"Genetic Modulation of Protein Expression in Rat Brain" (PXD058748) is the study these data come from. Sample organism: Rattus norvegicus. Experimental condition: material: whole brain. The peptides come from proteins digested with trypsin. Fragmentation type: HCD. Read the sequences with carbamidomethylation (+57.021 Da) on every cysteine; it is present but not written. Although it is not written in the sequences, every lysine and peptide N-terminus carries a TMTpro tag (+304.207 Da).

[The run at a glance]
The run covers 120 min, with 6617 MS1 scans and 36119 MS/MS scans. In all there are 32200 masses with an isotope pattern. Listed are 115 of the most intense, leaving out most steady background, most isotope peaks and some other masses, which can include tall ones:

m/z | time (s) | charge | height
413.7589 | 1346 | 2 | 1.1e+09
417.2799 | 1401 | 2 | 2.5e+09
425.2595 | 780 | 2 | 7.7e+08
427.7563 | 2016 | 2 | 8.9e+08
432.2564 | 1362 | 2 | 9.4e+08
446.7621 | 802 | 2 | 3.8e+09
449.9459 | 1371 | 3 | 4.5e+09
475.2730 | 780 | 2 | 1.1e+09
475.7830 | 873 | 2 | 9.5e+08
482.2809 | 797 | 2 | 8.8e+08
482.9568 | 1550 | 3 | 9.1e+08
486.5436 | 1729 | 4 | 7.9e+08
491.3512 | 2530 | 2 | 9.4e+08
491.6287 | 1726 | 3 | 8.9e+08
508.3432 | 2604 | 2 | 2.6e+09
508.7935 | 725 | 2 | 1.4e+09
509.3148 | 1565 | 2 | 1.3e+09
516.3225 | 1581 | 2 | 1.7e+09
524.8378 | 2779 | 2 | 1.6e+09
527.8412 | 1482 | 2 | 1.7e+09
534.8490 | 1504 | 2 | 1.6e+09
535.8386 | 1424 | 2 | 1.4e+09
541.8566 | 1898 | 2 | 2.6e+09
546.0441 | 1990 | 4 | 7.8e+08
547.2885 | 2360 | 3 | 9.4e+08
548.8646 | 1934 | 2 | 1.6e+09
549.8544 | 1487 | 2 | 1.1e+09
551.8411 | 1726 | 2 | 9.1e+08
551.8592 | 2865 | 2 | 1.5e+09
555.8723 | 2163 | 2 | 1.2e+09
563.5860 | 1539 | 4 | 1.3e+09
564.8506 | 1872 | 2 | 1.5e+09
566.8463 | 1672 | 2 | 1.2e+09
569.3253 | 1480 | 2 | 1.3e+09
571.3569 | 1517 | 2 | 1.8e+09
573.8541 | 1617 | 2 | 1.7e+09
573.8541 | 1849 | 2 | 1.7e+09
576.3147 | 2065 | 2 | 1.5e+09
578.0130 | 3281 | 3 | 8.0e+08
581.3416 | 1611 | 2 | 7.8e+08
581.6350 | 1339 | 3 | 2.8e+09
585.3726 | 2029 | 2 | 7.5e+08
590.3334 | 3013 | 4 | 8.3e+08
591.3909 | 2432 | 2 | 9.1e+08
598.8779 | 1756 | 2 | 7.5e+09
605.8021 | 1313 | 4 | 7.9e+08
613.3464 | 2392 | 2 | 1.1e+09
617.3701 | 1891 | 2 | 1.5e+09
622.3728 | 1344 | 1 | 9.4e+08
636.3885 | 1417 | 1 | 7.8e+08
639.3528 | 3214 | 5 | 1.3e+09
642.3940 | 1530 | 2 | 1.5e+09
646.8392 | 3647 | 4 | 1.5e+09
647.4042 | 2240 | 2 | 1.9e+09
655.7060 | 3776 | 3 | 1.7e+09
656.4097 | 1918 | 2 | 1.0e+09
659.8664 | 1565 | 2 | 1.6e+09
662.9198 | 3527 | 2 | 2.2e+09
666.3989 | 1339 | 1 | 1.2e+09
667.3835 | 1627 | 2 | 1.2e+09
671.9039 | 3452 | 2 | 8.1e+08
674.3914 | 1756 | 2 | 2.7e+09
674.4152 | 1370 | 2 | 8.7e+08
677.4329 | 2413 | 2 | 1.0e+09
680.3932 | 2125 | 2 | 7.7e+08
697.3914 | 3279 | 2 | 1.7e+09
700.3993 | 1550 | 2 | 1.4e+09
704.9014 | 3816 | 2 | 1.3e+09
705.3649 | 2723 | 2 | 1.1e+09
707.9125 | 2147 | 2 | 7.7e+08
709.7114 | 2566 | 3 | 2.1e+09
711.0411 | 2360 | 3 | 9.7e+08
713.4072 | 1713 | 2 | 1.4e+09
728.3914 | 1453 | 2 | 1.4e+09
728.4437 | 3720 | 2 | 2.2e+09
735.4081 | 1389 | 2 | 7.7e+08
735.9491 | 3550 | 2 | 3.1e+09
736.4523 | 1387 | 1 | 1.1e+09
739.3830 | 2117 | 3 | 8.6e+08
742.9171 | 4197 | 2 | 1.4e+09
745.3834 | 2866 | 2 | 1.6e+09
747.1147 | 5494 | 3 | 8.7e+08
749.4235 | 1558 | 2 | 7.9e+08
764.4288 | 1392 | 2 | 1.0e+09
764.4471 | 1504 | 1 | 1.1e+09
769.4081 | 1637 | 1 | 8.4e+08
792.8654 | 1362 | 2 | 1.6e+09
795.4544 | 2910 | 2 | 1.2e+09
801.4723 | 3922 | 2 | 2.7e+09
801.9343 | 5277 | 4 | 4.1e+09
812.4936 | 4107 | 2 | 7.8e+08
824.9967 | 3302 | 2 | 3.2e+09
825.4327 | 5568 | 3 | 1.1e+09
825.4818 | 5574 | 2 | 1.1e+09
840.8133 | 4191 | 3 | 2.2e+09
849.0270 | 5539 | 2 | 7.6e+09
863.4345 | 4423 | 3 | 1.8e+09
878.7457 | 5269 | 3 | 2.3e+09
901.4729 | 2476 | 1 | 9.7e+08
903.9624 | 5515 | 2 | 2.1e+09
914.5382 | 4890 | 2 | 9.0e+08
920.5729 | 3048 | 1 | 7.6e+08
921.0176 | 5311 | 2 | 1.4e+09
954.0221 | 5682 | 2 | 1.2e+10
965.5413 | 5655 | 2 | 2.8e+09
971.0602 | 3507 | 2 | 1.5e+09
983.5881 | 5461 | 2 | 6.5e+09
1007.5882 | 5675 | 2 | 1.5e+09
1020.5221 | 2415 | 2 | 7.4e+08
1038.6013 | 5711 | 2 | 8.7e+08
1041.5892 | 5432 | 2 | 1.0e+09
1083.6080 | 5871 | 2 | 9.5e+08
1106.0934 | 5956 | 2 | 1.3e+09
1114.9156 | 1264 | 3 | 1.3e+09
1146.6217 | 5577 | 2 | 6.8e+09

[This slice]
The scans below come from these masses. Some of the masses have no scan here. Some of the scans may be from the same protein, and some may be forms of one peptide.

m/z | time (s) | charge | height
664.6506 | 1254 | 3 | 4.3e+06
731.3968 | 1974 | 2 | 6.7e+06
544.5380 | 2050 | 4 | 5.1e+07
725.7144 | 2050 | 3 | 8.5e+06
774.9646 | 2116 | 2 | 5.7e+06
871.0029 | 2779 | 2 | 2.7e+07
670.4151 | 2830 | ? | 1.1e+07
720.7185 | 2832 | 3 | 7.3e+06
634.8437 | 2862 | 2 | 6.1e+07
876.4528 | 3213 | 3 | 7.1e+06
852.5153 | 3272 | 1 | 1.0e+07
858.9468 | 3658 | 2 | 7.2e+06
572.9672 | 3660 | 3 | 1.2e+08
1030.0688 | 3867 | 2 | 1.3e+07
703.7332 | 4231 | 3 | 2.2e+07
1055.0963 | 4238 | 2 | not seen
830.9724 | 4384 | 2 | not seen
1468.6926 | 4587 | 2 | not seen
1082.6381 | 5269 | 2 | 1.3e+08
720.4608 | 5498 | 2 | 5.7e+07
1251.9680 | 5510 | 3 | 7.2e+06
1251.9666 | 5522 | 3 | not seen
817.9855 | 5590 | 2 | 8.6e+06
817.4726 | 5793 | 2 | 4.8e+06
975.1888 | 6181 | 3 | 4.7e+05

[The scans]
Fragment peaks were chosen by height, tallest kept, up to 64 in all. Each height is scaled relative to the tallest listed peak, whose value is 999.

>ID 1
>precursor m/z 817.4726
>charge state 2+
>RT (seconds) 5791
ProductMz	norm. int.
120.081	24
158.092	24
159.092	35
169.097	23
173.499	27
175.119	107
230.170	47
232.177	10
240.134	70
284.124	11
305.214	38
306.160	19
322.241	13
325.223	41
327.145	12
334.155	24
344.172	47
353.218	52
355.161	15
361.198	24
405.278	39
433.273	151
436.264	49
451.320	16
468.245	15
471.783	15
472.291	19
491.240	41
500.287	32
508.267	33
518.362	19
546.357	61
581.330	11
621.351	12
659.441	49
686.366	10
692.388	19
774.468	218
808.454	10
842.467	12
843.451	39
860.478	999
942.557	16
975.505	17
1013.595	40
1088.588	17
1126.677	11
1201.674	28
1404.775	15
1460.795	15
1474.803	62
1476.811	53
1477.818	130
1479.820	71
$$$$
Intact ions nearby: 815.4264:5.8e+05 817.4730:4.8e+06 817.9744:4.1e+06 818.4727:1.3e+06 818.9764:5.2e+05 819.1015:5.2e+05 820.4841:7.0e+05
Proposed peptides:
1. QLLDPAAIFWR (0.99)
Protein: Olfactory marker protein (Omp, P08523)
Assigned peaks:
y7	860.48
b4	774.47
b1	433.27
y1	175.12
internal PAA	240.13
b2	546.36
internal PAAI	353.22
b3	659.44
y2-NH3	344.17
y3-NH3	491.24
b7	1013.60
y7-NH3	843.45
a1	405.28
intact tag	305.21
Imm-W	159.09
y3	508.27
internal PAAIF	500.29
y10	1201.67
y1-NH3	158.09
internal FW	334.16
Imm-F	120.08
y2	361.20
internal PA	169.10
a2	518.36
internal FW-CO	306.16
y5	692.39
y8	975.51
y9	1088.59
b6	942.56
internal DPAA	355.16
y4	621.35
b8	1126.68
internal DPA	284.12
internal PAAIFW	686.37

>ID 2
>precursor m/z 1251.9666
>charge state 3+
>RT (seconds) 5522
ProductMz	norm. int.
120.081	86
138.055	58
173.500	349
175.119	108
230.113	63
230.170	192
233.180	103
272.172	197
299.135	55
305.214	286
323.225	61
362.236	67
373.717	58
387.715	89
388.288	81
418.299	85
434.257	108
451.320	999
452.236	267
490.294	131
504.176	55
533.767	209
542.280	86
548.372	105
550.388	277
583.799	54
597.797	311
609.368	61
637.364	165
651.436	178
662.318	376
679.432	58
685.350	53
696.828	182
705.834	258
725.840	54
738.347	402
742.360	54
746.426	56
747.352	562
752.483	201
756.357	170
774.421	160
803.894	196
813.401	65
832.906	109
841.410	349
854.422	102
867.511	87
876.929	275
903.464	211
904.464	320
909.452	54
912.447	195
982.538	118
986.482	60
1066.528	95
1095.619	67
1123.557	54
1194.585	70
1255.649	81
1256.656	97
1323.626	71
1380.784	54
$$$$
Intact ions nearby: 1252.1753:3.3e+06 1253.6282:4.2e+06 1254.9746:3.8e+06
Proposed peptides:
1. GQFHEYQESTIGAAFLTQSVCLDDTTVK (0.99)
Protein: small monomeric GTPase (Rab5b, F7F3T1)
Assigned peaks:
y1	451.32
b10-H2O++	747.35
b8++	662.32
b12++	841.41
b7++	597.80
intact tag	305.21
y2	550.39
b13++	876.93
b5++	452.24
b9++	705.83
b5	903.46
b6++	533.77
y4	752.48
b11-H2O++	803.89
b14++	912.45
b9-H2O++	696.83
y3	651.44
b10++	756.36
b3	637.36
b4	774.42
b2	490.29
y6	982.54
y5++	434.26
y8 isotope	1256.66
b6	1066.53
b4++	387.72
y5	867.51
Imm-F	120.08
y8	1255.65
b8	1323.63
b7	1194.59
y7	1095.62
b1	362.24
internal TQ	230.11
a3	609.37
a4	746.43
internal CLDD	504.18

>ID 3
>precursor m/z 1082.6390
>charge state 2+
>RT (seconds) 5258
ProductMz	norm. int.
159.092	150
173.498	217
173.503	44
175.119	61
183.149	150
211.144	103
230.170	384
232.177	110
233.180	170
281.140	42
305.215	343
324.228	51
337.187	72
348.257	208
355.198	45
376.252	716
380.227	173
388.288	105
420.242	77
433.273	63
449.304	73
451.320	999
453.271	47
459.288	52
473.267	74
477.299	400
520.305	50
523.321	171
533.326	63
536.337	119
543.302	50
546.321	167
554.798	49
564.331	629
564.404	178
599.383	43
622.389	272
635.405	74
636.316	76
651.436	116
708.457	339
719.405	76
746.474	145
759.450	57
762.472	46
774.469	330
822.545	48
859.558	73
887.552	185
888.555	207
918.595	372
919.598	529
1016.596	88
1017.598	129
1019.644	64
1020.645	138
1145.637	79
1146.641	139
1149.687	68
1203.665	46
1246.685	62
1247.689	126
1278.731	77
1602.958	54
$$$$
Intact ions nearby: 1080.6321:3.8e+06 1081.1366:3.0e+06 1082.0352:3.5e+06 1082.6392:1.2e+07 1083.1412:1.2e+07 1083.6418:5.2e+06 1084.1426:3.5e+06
Proposed peptides:
1. ATSPLIEETPIGSIK (0.99)
Protein: Ankyrin 2 (Ank2, F1M5N3)
Assigned peaks:
y1	451.32
b1	376.25
b3	564.33
b2	477.30
y6	918.60
intact tag	305.22
y4	708.46
b5	774.47
a1	348.26
b6 isotope	888.56
b6	887.55
y2	564.40
b3-H2O	546.32
internal PL-CO	183.15
a5	746.47
a3	536.34
y3	651.44
internal PL	211.14
b7	1016.60
b8	1145.64
a2	449.30
a6	859.56
y7	1019.64
b9	1246.69
b2-H2O	459.29
internal PLI	324.23
internal PLIE	453.27
internal PIGS	355.20

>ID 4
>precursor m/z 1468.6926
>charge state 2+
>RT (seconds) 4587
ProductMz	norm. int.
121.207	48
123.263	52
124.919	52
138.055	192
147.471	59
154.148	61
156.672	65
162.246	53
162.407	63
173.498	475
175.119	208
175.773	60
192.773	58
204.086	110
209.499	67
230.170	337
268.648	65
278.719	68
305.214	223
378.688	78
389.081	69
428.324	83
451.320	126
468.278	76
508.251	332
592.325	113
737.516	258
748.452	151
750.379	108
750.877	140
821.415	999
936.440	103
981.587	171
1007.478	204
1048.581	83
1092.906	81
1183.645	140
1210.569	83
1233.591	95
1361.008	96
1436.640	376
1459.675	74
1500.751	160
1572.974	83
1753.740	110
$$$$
Proposed peptides:
1. KEDSDAMDWNEADALEFGER (0.99)
Protein: Olfactory marker protein (Omp, P08523)
Assigned peaks:
y7	821.42
y12	1436.64
y4	508.25
b1	737.52
intact tag	305.21
y1	175.12
y9	1007.48
b3	981.59
b8	1500.75
b5	1183.65
y15	1753.74
y6	750.38
y8	936.44

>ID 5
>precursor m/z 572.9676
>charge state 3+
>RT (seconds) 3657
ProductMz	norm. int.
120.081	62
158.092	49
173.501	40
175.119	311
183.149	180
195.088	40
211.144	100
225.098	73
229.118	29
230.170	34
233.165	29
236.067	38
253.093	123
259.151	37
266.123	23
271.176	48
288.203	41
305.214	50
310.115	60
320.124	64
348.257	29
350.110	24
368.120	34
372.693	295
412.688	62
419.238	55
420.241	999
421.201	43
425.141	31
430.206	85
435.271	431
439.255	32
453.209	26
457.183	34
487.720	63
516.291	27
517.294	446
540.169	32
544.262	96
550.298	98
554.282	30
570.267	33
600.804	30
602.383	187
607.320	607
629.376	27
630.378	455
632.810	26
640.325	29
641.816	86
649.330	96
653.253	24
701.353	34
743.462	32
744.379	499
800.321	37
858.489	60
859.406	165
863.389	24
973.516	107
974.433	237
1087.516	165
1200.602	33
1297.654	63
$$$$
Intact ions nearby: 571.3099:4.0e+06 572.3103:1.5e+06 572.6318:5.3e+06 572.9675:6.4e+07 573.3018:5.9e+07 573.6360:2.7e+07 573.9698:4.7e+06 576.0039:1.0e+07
Proposed peptides:
1. DPLLDDHGDFIR (0.99)
Protein: Unconventional myosin-VI (Myo6, A0A8I6ACM8)
Assigned peaks:
b1	420.24
y5	607.32
y6	744.38
b3	630.38
b2	517.29
y3	435.27
y1	175.12
y6++	372.69
y8	974.43
a3	602.38
internal PL-CO	183.15
y7	859.41
y9	1087.52
internal DH	253.09
b6	973.52
internal PL	211.14
y4	550.30
y9++	544.26
y11++	649.33
b9++	641.82
y7++	430.21
internal DH-CO	225.10
internal GDF	320.12
y8++	487.72
y11	1297.65
Imm-F	120.08
b5	858.49
internal DHG	310.12
intact tag	305.21
y1-NH3	158.09
y2-NH3	271.18
y7-H2O++	421.20
y2	288.20
internal HG	195.09
internal DDH	368.12
internal HGDF	457.18
y10	1200.60
b4	743.46
internal PLLD	439.26
internal DDHG	425.14
y10++	600.80
internal PLLDD	554.28
y11-H2O++	640.33
internal LD	229.12
b9-H2O++	632.81

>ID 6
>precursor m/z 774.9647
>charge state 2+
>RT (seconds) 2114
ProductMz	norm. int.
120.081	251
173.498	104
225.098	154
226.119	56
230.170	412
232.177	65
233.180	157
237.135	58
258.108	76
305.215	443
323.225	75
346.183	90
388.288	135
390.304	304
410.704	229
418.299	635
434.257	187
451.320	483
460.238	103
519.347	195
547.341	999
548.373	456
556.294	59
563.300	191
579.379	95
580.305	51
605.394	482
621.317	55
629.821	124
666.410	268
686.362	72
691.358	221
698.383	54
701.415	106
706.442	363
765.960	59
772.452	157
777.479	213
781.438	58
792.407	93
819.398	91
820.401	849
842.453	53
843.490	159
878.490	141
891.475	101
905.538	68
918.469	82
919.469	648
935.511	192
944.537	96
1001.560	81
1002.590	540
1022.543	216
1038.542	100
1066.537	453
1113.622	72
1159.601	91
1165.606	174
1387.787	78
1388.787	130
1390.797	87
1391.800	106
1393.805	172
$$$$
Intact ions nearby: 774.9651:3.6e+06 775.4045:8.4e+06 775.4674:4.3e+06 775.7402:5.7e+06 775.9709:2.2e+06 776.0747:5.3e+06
Proposed peptides:
1. LEPGAATGPK (0.99)
Protein: Phosphatidylinositol transfer protein, membrane-associated 2 (Pitpnm2, A0A8I6AUE0)
Assigned peaks:
b2	547.34
b1	418.30
y8	1002.59
y1	451.32
y3	605.39
y2	548.37
intact tag	305.22
y4	706.44
a1	390.30
y5	777.48
a2	519.35
b6	843.49
b5	772.45
b4	701.42
b7	944.54
b8	1001.56
y9-H2O	1113.62
y7	905.54
prec-H2O++	765.96
internal PGA	226.12

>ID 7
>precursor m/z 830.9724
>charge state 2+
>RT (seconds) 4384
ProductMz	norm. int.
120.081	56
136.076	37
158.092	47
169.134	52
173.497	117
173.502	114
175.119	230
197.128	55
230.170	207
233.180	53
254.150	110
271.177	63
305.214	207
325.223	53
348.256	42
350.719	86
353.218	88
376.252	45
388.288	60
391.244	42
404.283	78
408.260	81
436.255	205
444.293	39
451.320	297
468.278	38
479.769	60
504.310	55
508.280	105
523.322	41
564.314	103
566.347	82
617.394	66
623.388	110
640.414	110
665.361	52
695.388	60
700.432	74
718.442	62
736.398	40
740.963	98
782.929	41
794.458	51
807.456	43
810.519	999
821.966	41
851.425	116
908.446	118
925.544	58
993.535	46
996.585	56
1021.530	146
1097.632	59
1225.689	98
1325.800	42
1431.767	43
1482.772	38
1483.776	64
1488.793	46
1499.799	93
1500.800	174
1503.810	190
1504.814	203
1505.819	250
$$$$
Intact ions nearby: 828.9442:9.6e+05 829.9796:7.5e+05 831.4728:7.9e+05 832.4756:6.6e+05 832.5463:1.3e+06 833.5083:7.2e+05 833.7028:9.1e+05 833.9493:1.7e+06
Proposed peptides:
1. MQTADGLPVGVLR (0.99)
Protein: La ribonucleoprotein domain family, member 6 (Predicted) (Larp6, A6J549)
Assigned peaks:
y8	810.52
y1	175.12
intact tag	305.21
b1	436.26
b7	1021.53
b6	908.45
b5	851.43
internal PVG	254.15
y6	640.41
y6-NH3	623.39
b2	564.31
y12	1225.69
internal PVGV	353.22
a1	408.26
y2-NH3	271.18
y11	1097.63
y9	925.54
y10	996.59
internal PV	197.13
b3	665.36
internal PV-CO	169.13
y1-NH3	158.09
a7	993.54
prec-H2O++	821.97
b4	736.40
y4	444.29

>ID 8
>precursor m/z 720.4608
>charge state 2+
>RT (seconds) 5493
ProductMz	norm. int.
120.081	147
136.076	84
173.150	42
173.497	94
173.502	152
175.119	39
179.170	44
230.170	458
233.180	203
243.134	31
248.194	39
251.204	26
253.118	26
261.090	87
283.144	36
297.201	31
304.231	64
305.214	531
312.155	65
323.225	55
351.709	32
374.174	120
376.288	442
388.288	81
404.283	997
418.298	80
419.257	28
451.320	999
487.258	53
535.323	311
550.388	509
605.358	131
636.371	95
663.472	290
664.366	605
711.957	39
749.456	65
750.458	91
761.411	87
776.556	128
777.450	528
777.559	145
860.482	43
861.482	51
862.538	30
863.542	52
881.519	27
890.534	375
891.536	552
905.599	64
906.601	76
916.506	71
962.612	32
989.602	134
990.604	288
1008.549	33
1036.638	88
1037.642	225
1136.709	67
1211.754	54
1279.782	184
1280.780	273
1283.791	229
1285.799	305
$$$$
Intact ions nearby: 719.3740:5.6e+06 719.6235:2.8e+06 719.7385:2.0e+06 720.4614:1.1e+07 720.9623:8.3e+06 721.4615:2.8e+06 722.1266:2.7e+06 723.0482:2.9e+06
Proposed peptides:
1. VMELLVK (0.99)
Protein: Ankyrin 2 (Ank2, F1M5N3)
Assigned peaks:
y1	451.32
b1	404.28
b3	664.37
intact tag	305.21
b4	777.45
y2	550.39
a1	376.29
b5	890.53
b2	535.32
y3	663.47
b6	989.60
y4	776.56
internal MEL	374.17
a3	636.37
y6	1036.64
internal ME	261.09
a4	749.46
y5	905.60
internal MELL	487.26
internal EL	243.13
a5	862.54

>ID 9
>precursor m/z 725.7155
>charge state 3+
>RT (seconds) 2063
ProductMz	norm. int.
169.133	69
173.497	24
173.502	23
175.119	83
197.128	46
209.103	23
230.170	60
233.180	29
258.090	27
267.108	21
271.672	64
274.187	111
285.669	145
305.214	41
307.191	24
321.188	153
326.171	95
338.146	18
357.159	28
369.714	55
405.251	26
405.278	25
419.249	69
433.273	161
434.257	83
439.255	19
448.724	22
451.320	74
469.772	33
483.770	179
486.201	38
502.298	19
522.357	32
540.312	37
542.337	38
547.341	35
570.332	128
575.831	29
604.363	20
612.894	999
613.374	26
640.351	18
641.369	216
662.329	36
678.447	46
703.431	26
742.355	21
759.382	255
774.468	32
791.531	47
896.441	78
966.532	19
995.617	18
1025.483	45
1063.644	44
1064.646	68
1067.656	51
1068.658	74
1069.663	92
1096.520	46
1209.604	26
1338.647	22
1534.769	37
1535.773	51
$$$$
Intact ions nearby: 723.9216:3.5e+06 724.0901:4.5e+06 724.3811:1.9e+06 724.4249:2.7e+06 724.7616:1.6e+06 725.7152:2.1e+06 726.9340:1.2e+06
Proposed peptides:
1. QHAPVEIAEHPCVEVR (0.99)
Protein: Ankyrin 2 (Ank2, F1M5N3)
Assigned peaks:
y6	759.38
b3	641.37
b6++	483.77
b1	433.27
b3++	321.19
b2++	285.67
b2	570.33
y2	274.19
internal PVE	326.17
y1	175.12
y7	896.44
internal PV-CO	169.13
b5++	419.25
b4++	369.71
y13 isotope	1535.77
internal PV	197.13
y9	1096.52
y8	1025.48
intact tag	305.21
a2	542.34
internal PCVE	486.20
b7++	540.31
y13	1534.77
y5	662.33
b8++	575.83
internal PCV	357.16
internal PC	258.09
a3	613.37
y10	1209.60
a1	405.28
internal HA	209.10
y7++	448.72
y11	1338.65
y6-NH3	742.36
internal EH	267.11
internal PVEI	439.26
b6	966.53
y4	502.30
internal AEH	338.15
b9++	640.35

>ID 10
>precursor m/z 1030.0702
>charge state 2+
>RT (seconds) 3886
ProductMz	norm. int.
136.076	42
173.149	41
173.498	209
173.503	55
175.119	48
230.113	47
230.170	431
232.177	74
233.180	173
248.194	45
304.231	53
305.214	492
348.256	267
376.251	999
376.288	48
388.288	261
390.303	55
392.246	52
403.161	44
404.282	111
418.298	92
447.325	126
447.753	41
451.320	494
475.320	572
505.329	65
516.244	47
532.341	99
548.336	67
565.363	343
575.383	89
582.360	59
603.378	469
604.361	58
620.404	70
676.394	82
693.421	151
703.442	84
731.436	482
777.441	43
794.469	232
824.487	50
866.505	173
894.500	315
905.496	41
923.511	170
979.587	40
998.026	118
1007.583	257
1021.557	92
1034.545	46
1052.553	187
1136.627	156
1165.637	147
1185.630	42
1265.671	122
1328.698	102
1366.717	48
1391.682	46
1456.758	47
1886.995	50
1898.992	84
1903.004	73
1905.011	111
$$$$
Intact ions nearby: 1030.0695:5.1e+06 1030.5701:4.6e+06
Proposed peptides:
1. AVQQYLEETQNK (0.99)
Protein: A-kinase anchor protein 7 isoforms delta and gamma (Akap7, Q6JP77)
Assigned peaks:
b1	376.25
b2	475.32
y1	451.32
intact tag	305.21
b4	731.44
b3	603.38
y2	565.36
b5	894.50
a1	348.26
b6	1007.58
y4	794.47
y6	1052.55
a5	866.51
y5	923.51
b7	1136.63
y3	693.42
y7	1165.64
a2	447.33
b8	1265.67
y8	1328.70
prec-NH3++	1021.56
a3	575.38
a4	703.44
y3-NH3	676.39
y2-NH3	548.34
b9	1366.72
internal TQ	230.11
y9	1456.76
y6-H2O	1034.55
y4-NH3	777.44
Imm-Y	136.08
y5-H2O	905.50
a6	979.59

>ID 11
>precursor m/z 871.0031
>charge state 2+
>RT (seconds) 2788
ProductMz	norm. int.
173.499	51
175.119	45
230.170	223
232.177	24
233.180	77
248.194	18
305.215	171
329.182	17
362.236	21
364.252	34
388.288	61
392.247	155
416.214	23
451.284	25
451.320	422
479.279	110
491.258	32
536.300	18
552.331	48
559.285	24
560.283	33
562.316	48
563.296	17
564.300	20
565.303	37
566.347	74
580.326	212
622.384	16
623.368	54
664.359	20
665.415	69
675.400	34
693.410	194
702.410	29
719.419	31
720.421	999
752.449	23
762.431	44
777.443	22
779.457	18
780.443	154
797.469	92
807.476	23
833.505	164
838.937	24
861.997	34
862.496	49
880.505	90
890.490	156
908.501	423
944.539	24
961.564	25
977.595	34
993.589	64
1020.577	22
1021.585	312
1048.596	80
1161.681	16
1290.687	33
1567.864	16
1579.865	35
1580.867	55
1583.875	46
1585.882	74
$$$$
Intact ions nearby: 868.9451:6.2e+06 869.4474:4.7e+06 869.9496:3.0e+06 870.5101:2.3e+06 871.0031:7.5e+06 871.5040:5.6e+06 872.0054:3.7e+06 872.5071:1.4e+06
Proposed peptides:
1. SSTLSQLPGDK (0.99)
Protein: C-Jun-amino-terminal kinase-interacting protein 4 (Spag9, A0A0G2K6E8)
Assigned peaks:
y4	720.42
b6	908.50
y1	451.32
b7	1021.59
b3	580.33
b4	693.41
intact tag	305.22
y5	833.51
b6-H2O	890.49
b1	392.25
b5	780.44
b2	479.28
a6	880.51
y7	1048.60
y2	566.35
a4	665.42
a7	993.59
y3	623.37
prec-NH3++	862.50
a3	552.33
b3-H2O	562.32
b5-H2O	762.43
prec-H2O++	862.00
a1	364.25
b4-H2O	675.40
b10	1290.69
y4-H2O	702.41
y6	961.56
a2	451.28
y6-NH3	944.54
a5	752.45
internal LSQ	329.18
y8	1161.68

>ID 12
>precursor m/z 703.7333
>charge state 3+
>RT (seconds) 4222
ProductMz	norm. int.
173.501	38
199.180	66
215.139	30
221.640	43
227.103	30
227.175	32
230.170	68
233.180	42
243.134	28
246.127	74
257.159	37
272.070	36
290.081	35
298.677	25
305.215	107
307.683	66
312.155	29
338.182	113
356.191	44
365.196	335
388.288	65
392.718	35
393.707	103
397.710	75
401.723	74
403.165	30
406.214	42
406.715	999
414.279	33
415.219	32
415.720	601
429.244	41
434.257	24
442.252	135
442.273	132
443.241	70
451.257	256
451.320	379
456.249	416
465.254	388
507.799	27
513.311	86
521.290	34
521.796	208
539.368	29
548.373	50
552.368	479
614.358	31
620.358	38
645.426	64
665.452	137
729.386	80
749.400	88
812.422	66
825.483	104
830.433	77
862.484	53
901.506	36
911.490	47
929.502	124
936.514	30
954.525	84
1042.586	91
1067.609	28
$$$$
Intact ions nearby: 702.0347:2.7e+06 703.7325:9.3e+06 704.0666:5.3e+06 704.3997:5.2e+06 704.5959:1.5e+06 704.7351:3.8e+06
Proposed peptides:
1. HATDTVLIECLTK (0.99)
Protein: Ankyrin 2 (Ank2, F1M5N3)
Assigned peaks:
b5-H2O++	406.72
b5++	415.72
y2	552.37
b6-H2O++	456.25
b6++	465.25
y1	451.32
b4++	365.20
b7++	521.80
y3	665.45
b1	442.27
b6	929.50
intact tag	305.22
y4	825.48
b7	1042.59
b2	513.31
y5	954.53
b4	729.39
b5	830.43
internal LI-CO	199.18
b5-H2O	812.42
b3++	307.68
b6-H2O	911.49
b4-H2O++	356.19
b1++	221.64
b2++	257.16
internal EC-H2O	272.07
a6	901.51
internal EC	290.08
a1	414.28
internal LI	227.18
b3	614.36
y5-H2O	936.51
internal LT	215.14
internal IEC	403.17
y6	1067.61
internal IE	243.13
b3-H2O++	298.68

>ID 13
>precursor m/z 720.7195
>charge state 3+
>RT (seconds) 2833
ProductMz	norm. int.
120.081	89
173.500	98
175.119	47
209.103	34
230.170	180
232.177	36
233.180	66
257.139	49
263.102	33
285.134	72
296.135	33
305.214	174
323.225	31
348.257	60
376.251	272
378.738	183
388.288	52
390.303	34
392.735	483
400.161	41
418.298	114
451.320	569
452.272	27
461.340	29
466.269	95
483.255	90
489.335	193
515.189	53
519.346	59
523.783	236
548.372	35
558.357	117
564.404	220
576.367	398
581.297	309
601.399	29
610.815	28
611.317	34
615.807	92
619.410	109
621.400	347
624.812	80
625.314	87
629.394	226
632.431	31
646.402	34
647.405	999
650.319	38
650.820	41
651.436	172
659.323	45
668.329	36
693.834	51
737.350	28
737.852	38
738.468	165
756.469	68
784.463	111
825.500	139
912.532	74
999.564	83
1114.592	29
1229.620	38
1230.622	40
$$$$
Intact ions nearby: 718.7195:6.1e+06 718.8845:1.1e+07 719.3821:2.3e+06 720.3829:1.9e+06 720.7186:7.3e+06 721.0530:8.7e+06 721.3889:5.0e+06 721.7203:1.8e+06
Proposed peptides:
1. AISAHFDDSSSSSLK (0.99)
Protein: Core histone macro-H2A (Macroh2a2, B1WC28)
Assigned peaks:
b4	647.41
y1	451.32
b5++	392.74
b3	576.37
b8++	581.30
b1	376.25
b7++	523.78
b4-H2O	629.39
y2	564.40
b2	489.34
intact tag	305.21
y3	651.44
y4	738.47
y5	825.50
b3-H2O	558.36
b5	784.46
a4	619.41
b6++	466.27
b9-H2O++	615.81
Imm-F	120.08
b9++ isotope	625.31
y7	999.56
b9++	624.81
y6	912.53
internal HF	285.13
a5	756.47
a1	348.26
internal HFDD	515.19
internal HF-CO	257.14
b10-H2O++	659.32
internal HFD	400.16
y9 isotope	1230.62
y9	1229.62
b10++	668.33
a3	548.37
internal AH	209.10
internal FD	263.10
internal SAH	296.14
y8	1114.59
a2	461.34

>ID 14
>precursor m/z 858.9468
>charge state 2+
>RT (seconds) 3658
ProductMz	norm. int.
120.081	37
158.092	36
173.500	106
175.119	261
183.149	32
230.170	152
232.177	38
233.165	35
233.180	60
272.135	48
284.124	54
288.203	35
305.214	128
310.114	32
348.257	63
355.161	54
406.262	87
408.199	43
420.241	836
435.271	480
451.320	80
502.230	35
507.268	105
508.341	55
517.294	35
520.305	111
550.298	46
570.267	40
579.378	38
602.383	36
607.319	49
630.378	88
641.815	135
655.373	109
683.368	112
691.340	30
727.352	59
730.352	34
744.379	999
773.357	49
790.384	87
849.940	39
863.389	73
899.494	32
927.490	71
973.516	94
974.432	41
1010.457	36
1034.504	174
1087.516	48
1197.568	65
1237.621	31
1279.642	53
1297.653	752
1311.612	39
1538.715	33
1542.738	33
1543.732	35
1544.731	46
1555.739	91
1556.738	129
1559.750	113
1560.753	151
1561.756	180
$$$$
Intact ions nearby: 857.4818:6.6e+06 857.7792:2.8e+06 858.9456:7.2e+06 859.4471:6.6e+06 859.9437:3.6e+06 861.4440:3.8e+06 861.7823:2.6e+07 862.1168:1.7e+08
Same neutral mass as scan 5, at another charge and at about the same time. Shared peaks include scan 5's y2, y3, y4, y5, y6, y8, y9 and y11.
Proposed peptides:
1. DPLLDDHGDFIR (0.99)
Protein: Unconventional myosin-VI (Myo6, A0A8I6ACM8)
Assigned peaks:
y6	744.38
b1	420.24
y11	1297.65
y3	435.27
y1	175.12
b9++	641.82
intact tag	305.21
b6	973.52
b3	630.38
y6-NH3	727.35
y11-H2O	1279.64
y5	607.32
y9	1087.52
y4	550.30
y8	974.43
prec-H2O++	849.94
Imm-F	120.08
y1-NH3	158.09
a3	602.38
b2	517.29
y2	288.20
internal DHG	310.11
internal PLLDDH	691.34

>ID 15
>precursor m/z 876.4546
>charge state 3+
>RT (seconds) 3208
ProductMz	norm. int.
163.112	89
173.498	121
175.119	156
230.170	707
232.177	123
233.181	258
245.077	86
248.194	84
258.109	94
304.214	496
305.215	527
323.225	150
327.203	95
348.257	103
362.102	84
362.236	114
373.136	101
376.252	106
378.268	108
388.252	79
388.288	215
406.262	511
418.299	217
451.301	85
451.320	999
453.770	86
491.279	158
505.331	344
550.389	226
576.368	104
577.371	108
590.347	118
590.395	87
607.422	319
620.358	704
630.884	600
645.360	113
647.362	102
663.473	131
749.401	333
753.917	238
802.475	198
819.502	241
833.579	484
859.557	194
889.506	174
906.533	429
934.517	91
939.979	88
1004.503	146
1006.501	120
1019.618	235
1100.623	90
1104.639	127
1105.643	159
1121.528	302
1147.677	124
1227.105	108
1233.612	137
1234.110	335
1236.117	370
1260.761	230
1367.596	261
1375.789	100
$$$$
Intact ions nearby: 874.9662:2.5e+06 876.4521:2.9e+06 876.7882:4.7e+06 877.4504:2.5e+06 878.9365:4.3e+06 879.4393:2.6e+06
Proposed peptides:
1. TVDEQEDMDLQISPDRK (0.99)
Protein: Ankyrin 2 (Ank2, F1M5N3)
Assigned peaks:
y1	451.32
b3	620.36
y8++	630.88
intact tag	305.22
b1	406.26
y2++	304.21
y5	906.53
b2	505.33
b4	749.40
y2	607.42
b7	1121.53
b9	1367.60
y4	819.50
y10++	753.92
y6	1019.62
y8	1260.76
y4-NH3	802.48
y5-NH3	889.51
y14++	1004.50
y7	1147.68
b6	1006.50
a1	378.27
internal DEQ	373.14
y9	1375.79
internal EQ	258.11
y13++	939.98
y2-NH3	590.40
internal DE	245.08
y5++	453.77
internal DMD	362.10

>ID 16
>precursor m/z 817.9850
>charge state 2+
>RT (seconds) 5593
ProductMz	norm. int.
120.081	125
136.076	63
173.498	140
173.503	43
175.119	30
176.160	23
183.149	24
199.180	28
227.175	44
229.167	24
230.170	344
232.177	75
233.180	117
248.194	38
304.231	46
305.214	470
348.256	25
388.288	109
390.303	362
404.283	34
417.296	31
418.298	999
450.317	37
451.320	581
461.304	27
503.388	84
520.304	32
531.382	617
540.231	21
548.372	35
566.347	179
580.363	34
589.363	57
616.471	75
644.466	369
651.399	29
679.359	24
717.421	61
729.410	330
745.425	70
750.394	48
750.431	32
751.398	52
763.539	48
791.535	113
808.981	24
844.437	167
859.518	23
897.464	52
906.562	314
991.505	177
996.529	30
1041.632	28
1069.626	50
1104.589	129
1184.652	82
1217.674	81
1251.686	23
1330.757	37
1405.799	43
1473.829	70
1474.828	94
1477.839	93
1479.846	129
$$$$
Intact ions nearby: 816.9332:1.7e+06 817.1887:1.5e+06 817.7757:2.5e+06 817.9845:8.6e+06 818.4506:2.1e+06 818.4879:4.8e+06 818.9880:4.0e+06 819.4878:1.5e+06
Proposed peptides:
1. LLLFDYDK (0.99)
Protein: Ubiquitin-like modifier-activating enzyme 5 (Uba5, Q5M7A4)
Assigned peaks:
b1	418.30
b2	531.38
y1	451.32
intact tag	305.21
b3	644.47
a1	390.30
y3	729.41
b5	906.56
y2	566.35
y5	991.51
y4	844.44
y6	1104.59
Imm-F	120.08
b4	791.54
a2	503.39
b7	1184.65
y7	1217.67
a3	616.47
Imm-Y	136.08
b6	1069.63
a4	763.54
internal LL	227.18
internal LL-CO	199.18
a6	1041.63
prec-H2O++	808.98

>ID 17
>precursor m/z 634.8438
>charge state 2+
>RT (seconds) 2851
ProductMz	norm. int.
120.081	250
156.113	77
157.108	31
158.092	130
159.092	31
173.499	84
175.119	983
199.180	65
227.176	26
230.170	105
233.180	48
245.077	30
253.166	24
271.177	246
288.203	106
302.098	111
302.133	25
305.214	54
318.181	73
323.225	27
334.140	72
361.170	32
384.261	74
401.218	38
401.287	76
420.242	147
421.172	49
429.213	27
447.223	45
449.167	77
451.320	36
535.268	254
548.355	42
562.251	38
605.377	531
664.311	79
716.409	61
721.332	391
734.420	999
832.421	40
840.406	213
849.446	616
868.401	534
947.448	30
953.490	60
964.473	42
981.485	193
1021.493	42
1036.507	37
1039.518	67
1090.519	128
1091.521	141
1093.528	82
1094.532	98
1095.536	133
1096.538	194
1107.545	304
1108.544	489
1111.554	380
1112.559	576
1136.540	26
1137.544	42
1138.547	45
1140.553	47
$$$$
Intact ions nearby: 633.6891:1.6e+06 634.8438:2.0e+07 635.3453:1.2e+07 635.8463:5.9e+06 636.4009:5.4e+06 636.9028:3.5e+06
Proposed peptides:
1. DDEGFIIR (0.99)
Protein: Unconventional myosin-VI (Myo6, A0A8I6ACM8)
Assigned peaks:
y6	734.42
y1	175.12
y7	849.45
b5	868.40
y5	605.38
b4	721.33
b2	535.27
Imm-F	120.08
y2-NH3	271.18
a5	840.41
b6	981.49
b1	420.24
y1-NH3	158.09
internal DEG	302.10
y2	288.20
b3	664.31
internal DEGF	449.17
y3	401.29
y3-NH3	384.26
internal GFI	318.18
internal EGF	334.14
internal II-CO	199.18
y6-H2O	716.41
a6	953.49
intact tag	305.21
internal EGFI	447.22
y4	548.36
y7-NH3	832.42
y1-H2O	157.11
internal DE	245.08
internal II	227.18

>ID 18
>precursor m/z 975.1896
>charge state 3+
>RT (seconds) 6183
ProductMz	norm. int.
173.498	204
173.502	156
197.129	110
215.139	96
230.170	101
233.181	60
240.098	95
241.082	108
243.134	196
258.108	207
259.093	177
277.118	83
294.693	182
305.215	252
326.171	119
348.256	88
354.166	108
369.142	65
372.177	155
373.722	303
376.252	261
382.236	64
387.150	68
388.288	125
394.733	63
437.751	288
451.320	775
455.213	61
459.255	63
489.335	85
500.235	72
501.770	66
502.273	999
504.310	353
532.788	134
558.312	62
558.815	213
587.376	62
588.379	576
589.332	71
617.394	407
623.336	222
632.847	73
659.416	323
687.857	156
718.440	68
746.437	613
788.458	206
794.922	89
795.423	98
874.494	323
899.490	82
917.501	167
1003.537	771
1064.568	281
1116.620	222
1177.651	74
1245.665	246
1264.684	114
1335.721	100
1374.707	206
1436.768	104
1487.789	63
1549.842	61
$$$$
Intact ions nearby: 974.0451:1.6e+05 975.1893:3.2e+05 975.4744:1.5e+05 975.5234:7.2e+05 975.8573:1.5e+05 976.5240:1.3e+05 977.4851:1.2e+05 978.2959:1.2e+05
Proposed peptides:
1. AQLEQELEELTASLFEEAHK (0.99)
Protein: Guanine nucleotide exchange factor for Rab-3A (Rab3il1, Q99NH3)
Assigned peaks:
y1	451.32
b6	1003.54
b4	746.44
y2	588.38
b3	617.39
b2	504.31
b5	874.49
y3	659.42
y6	1064.57
b1	376.25
intact tag	305.22
b8	1245.67
b7	1116.62
internal EQ	258.11
b9	1374.71
y4	788.46
internal LE	243.13
y2++	294.69
internal EE	259.09
y5	917.50
internal ELE	372.18
y6++	532.79
y8	1264.68
internal LT-H2O	197.13
internal EE-H2O	241.08
internal ELE-H2O	354.17
y10	1436.77
y9	1335.72
internal LT	215.14
internal EQ-H2O	240.10
a1	348.26
internal FE	277.12
y5-H2O	899.49
y7	1177.65
y8++	632.85
internal LEQE	500.24
y7++	589.33
internal EQE	387.15
a4	718.44
internal EQE-H2O	369.14
b10	1487.79
y5++	459.26
y4++	394.73
y11	1549.84

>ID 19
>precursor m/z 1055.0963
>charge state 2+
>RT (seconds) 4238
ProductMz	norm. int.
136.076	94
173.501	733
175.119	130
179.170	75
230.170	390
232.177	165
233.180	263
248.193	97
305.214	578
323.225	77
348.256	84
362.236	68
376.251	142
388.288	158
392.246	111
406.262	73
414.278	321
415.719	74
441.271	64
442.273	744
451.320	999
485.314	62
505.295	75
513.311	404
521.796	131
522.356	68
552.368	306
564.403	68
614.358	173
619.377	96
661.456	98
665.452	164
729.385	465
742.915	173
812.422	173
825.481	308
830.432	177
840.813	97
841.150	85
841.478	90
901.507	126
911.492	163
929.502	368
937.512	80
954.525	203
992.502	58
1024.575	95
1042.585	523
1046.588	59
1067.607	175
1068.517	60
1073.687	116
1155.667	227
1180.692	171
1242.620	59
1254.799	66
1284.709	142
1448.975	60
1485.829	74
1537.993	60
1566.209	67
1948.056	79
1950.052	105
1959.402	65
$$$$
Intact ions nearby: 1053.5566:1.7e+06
Same neutral mass as scan 12, in a different charge state and at about the same time. Recurring here: that scan's b7, b7++, y1, y2, y3, y4, y5 and y6.
Proposed peptides:
1. HATDTVLIECLTK (0.99)
Protein: Ankyrin 2 (Ank2, F1M5N3)
Assigned peaks:
y1	451.32
b1	442.27
intact tag	305.21
b7	1042.59
b4	729.39
b2	513.31
b6	929.50
a1	414.28
y4	825.48
y2	552.37
b8	1155.67
y5	954.53
b5	830.43
y6	1067.61
b3	614.36
b5-H2O	812.42
y7	1180.69
y3	665.45
b6-H2O	911.49
b9	1284.71
b7++	521.80
a6	901.51
b7-H2O	1024.58
a2	485.31
prec-NH3++	1046.59

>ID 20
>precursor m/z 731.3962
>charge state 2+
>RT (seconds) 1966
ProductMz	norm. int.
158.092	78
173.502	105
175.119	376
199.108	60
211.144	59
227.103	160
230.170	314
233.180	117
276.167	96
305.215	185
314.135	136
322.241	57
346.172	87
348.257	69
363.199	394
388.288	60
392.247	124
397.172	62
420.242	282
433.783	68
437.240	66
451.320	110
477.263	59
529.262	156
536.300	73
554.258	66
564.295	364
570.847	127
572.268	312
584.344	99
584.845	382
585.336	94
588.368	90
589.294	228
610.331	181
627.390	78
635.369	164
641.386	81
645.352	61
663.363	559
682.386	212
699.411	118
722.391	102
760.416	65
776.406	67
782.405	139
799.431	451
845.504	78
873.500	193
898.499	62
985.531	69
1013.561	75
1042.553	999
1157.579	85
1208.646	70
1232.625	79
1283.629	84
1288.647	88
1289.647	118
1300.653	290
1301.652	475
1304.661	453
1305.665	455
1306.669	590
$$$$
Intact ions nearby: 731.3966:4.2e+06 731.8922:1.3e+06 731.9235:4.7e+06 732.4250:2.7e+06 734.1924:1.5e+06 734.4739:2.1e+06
Proposed peptides:
1. DGSVPLPESTR (0.99)
Protein: PDIP1 (Kctd13, A6I9J0)
Assigned peaks:
y10	1042.55
b4	663.36
y7	799.43
y3	363.20
y1	175.12
b3	564.30
y5-NH3	572.27
b1	420.24
y5	589.29
b6	873.50
intact tag	305.22
a4	635.37
internal PE	227.10
y7-NH3	782.41
internal PES	314.14
a1	392.25
prec-H2O++	722.39
y2	276.17
y3-NH3	346.17
y1-NH3	158.09
a6	845.50
a3	536.30
y9	985.53
internal PLPE	437.24
b5	760.42
y8	898.50
b4-H2O	645.35
internal PE-CO	199.11
internal PL	211.14
b2	477.26

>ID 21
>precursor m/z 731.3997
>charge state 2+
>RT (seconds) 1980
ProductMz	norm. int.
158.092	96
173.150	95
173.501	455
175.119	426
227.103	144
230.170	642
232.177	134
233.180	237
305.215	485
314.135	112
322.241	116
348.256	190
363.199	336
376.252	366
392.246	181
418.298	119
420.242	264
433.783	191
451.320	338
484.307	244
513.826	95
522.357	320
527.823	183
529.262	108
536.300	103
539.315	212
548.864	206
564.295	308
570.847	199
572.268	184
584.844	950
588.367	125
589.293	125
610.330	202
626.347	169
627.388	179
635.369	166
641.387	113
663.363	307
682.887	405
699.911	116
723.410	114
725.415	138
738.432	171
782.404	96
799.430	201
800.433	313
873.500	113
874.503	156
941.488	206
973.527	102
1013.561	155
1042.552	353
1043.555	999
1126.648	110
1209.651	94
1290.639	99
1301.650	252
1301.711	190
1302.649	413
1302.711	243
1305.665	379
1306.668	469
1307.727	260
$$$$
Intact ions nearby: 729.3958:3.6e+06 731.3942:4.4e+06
Same precursor as scan 20 and at about the same time. Recurring here: that scan's b3, b4, b6, y1, y3, y5, y7 and y10.
Proposed peptides:
1. DGSVPLPESTR (0.98)
Protein: PDIP1 (Kctd13, A6I9J0)
Assigned peaks:
intact tag	305.22
y1	175.12
y10	1042.55
y3	363.20
b3	564.30
b4	663.36
b1	420.24
y7	799.43
y5-NH3	572.27
a1	392.25
a4	635.37
y5	589.29
b6	873.50
a3	536.30
y1-NH3	158.09
y7-NH3	782.40

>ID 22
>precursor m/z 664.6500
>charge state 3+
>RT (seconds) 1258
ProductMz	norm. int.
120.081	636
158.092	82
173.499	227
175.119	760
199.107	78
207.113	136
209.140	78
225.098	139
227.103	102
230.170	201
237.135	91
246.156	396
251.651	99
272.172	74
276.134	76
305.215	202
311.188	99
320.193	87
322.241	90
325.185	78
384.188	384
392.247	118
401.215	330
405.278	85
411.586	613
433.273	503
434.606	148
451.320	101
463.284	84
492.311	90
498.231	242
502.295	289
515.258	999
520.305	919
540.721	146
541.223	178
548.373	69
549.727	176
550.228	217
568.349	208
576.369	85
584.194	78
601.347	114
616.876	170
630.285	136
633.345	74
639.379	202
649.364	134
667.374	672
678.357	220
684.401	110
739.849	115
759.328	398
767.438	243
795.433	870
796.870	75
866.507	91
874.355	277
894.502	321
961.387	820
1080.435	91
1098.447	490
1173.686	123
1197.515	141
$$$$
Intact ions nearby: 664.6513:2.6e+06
Proposed peptides:
1. QSFQVHSDEDNPER (0.99)
Protein: LYR motif-containing protein 9 (Lyrm9, B2RZD7)
Assigned peaks:
y4	515.26
b2	520.31
b4	795.43
y8	961.39
y1	175.12
b3	667.37
Imm-F	120.08
b1	433.27
y9	1098.45
y6	759.33
y3-NH3	384.19
y3	401.22
b5	894.50
b2-H2O	502.30
y7	874.36
a4	767.44
y4-NH3	498.23
y9++ isotope	550.23
intact tag	305.22
a3	639.38
y9-H2O++ isotope	541.22
y9++	549.73
y9-H2O++	540.72
y10	1197.52
internal HS	225.10
y5	630.29
b3-H2O	649.36
internal PE	227.10
internal VH	237.14
y9-H2O	1080.44
a5	866.51
a2	492.31
a1	405.28
y1-NH3	158.09
internal PE-CO	199.11
internal VH-CO	209.14
internal FQ	276.13

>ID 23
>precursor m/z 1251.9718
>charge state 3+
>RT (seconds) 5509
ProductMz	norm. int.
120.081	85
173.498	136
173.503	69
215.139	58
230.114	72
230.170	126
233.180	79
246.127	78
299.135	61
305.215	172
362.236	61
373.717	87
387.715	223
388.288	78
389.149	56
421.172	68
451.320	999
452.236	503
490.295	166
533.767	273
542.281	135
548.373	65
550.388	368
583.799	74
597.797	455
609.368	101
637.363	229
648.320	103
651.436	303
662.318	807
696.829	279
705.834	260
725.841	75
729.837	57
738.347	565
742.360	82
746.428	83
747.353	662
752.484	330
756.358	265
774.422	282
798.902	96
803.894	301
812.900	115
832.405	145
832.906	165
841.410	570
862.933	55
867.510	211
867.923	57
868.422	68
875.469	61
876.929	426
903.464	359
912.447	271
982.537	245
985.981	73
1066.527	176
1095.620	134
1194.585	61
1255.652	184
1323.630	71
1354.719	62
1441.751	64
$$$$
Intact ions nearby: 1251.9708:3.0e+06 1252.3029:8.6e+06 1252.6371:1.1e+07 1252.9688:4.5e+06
Same precursor as scan 2 and at about the same time. The peaks in common include scan 2's y1, y2, y3, y4, y5, y6, y7 and y8.
Proposed peptides:
1. GQFHEYQESTIGAAFLTQSVCLDDTTVK (0.99)
Protein: small monomeric GTPase (Rab5b, F7F3T1)
Assigned peaks:
y1	451.32
b8++	662.32
b10-H2O++	747.35
b12++	841.41
b5++	452.24
b7++	597.80
b13++	876.93
y2	550.39
b5	903.46
y4	752.48
y3	651.44
b11-H2O++	803.89
b4	774.42
b9-H2O++	696.83
b6++	533.77
b14++	912.45
b10++	756.36
b9++	705.83
y6	982.54
b3	637.36
b4++	387.72
y5	867.51
y8	1255.65
b6	1066.53
intact tag	305.22
b2	490.30
b12-H2O++ isotope	832.91
b12-H2O++	832.41
y7	1095.62
b11++	812.90
a3	609.37
Imm-F	120.08
a4	746.43
b15++	985.98
internal TQ	230.11
b8	1323.63
b13-NH3++	868.42
internal EYQ	421.17
y10	1441.75
y9	1354.72
a5	875.47
b7	1194.59
b1	362.24
internal TI	215.14
b13-H2O++	867.92
internal CLD	389.15

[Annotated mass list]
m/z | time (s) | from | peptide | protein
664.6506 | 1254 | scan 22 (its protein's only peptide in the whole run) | QSFQVHSDEDNPER | Lyrm9 (rests on one peptide)
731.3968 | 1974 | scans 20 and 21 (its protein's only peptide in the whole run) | DGSVPLPESTR | Kctd13 (rests on one peptide)
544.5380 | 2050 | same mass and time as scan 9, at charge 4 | QHAPVEIAEHPCVEVR | Ank2
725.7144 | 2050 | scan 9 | QHAPVEIAEHPCVEVR | Ank2
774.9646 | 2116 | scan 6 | LEPGAATGPK | Pitpnm2
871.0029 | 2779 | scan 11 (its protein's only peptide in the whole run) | SSTLSQLPGDK | Spag9 (rests on one peptide)
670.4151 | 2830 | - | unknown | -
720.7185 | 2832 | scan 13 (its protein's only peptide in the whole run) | AISAHFDDSSSSSLK | Macroh2a2 (rests on one peptide)
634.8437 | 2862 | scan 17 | DDEGFIIR | Myo6
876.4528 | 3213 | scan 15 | TVDEQEDMDLQISPDRK | Ank2
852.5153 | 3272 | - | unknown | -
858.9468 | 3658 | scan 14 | DPLLDDHGDFIR | Myo6
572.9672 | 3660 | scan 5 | DPLLDDHGDFIR | Myo6
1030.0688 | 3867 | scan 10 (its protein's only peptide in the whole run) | AVQQYLEETQNK | Akap7 (rests on one peptide)
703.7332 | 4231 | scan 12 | HATDTVLIECLTK | Ank2
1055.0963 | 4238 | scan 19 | HATDTVLIECLTK | Ank2
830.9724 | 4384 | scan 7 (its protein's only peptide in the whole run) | MQTADGLPVGVLR | Larp6 (rests on one peptide)
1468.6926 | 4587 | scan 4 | KEDSDAMDWNEADALEFGER | Omp
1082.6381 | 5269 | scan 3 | ATSPLIEETPIGSIK | Ank2
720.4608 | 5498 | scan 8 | VMELLVK | Ank2
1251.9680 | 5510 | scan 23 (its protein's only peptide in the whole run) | GQFHEYQESTIGAAFLTQSVCLDDTTVK | Rab5b (rests on one peptide)
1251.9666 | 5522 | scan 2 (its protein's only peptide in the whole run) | GQFHEYQESTIGAAFLTQSVCLDDTTVK | Rab5b (rests on one peptide)
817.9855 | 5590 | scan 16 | LLLFDYDK | Uba5
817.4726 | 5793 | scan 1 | QLLDPAAIFWR | Omp
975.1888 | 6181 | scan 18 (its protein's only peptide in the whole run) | AQLEQELEELTASLFEEAHK | Rab3il1 (rests on one peptide)

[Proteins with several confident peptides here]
- Scans 1 and 4: 2 peptides of Olfactory marker protein (Omp, P08523). These scans cover residues 98-128 of its 163 residues.
- Scans 3, 8, 9, 12, 15 and 19: 5 peptides of Ankyrin 2 (Ank2, F1M5N3). These scans cover residues 409-415, 1567-1582, 1716-1730, 2080-2096 and 3582-3594 of its 4017 residues.
- Scans 5, 14 and 17: 2 peptides of Unconventional myosin-VI (Myo6, A0A8I6ACM8). These scans cover residues 308-319 and 573-580 of its 1294 residues.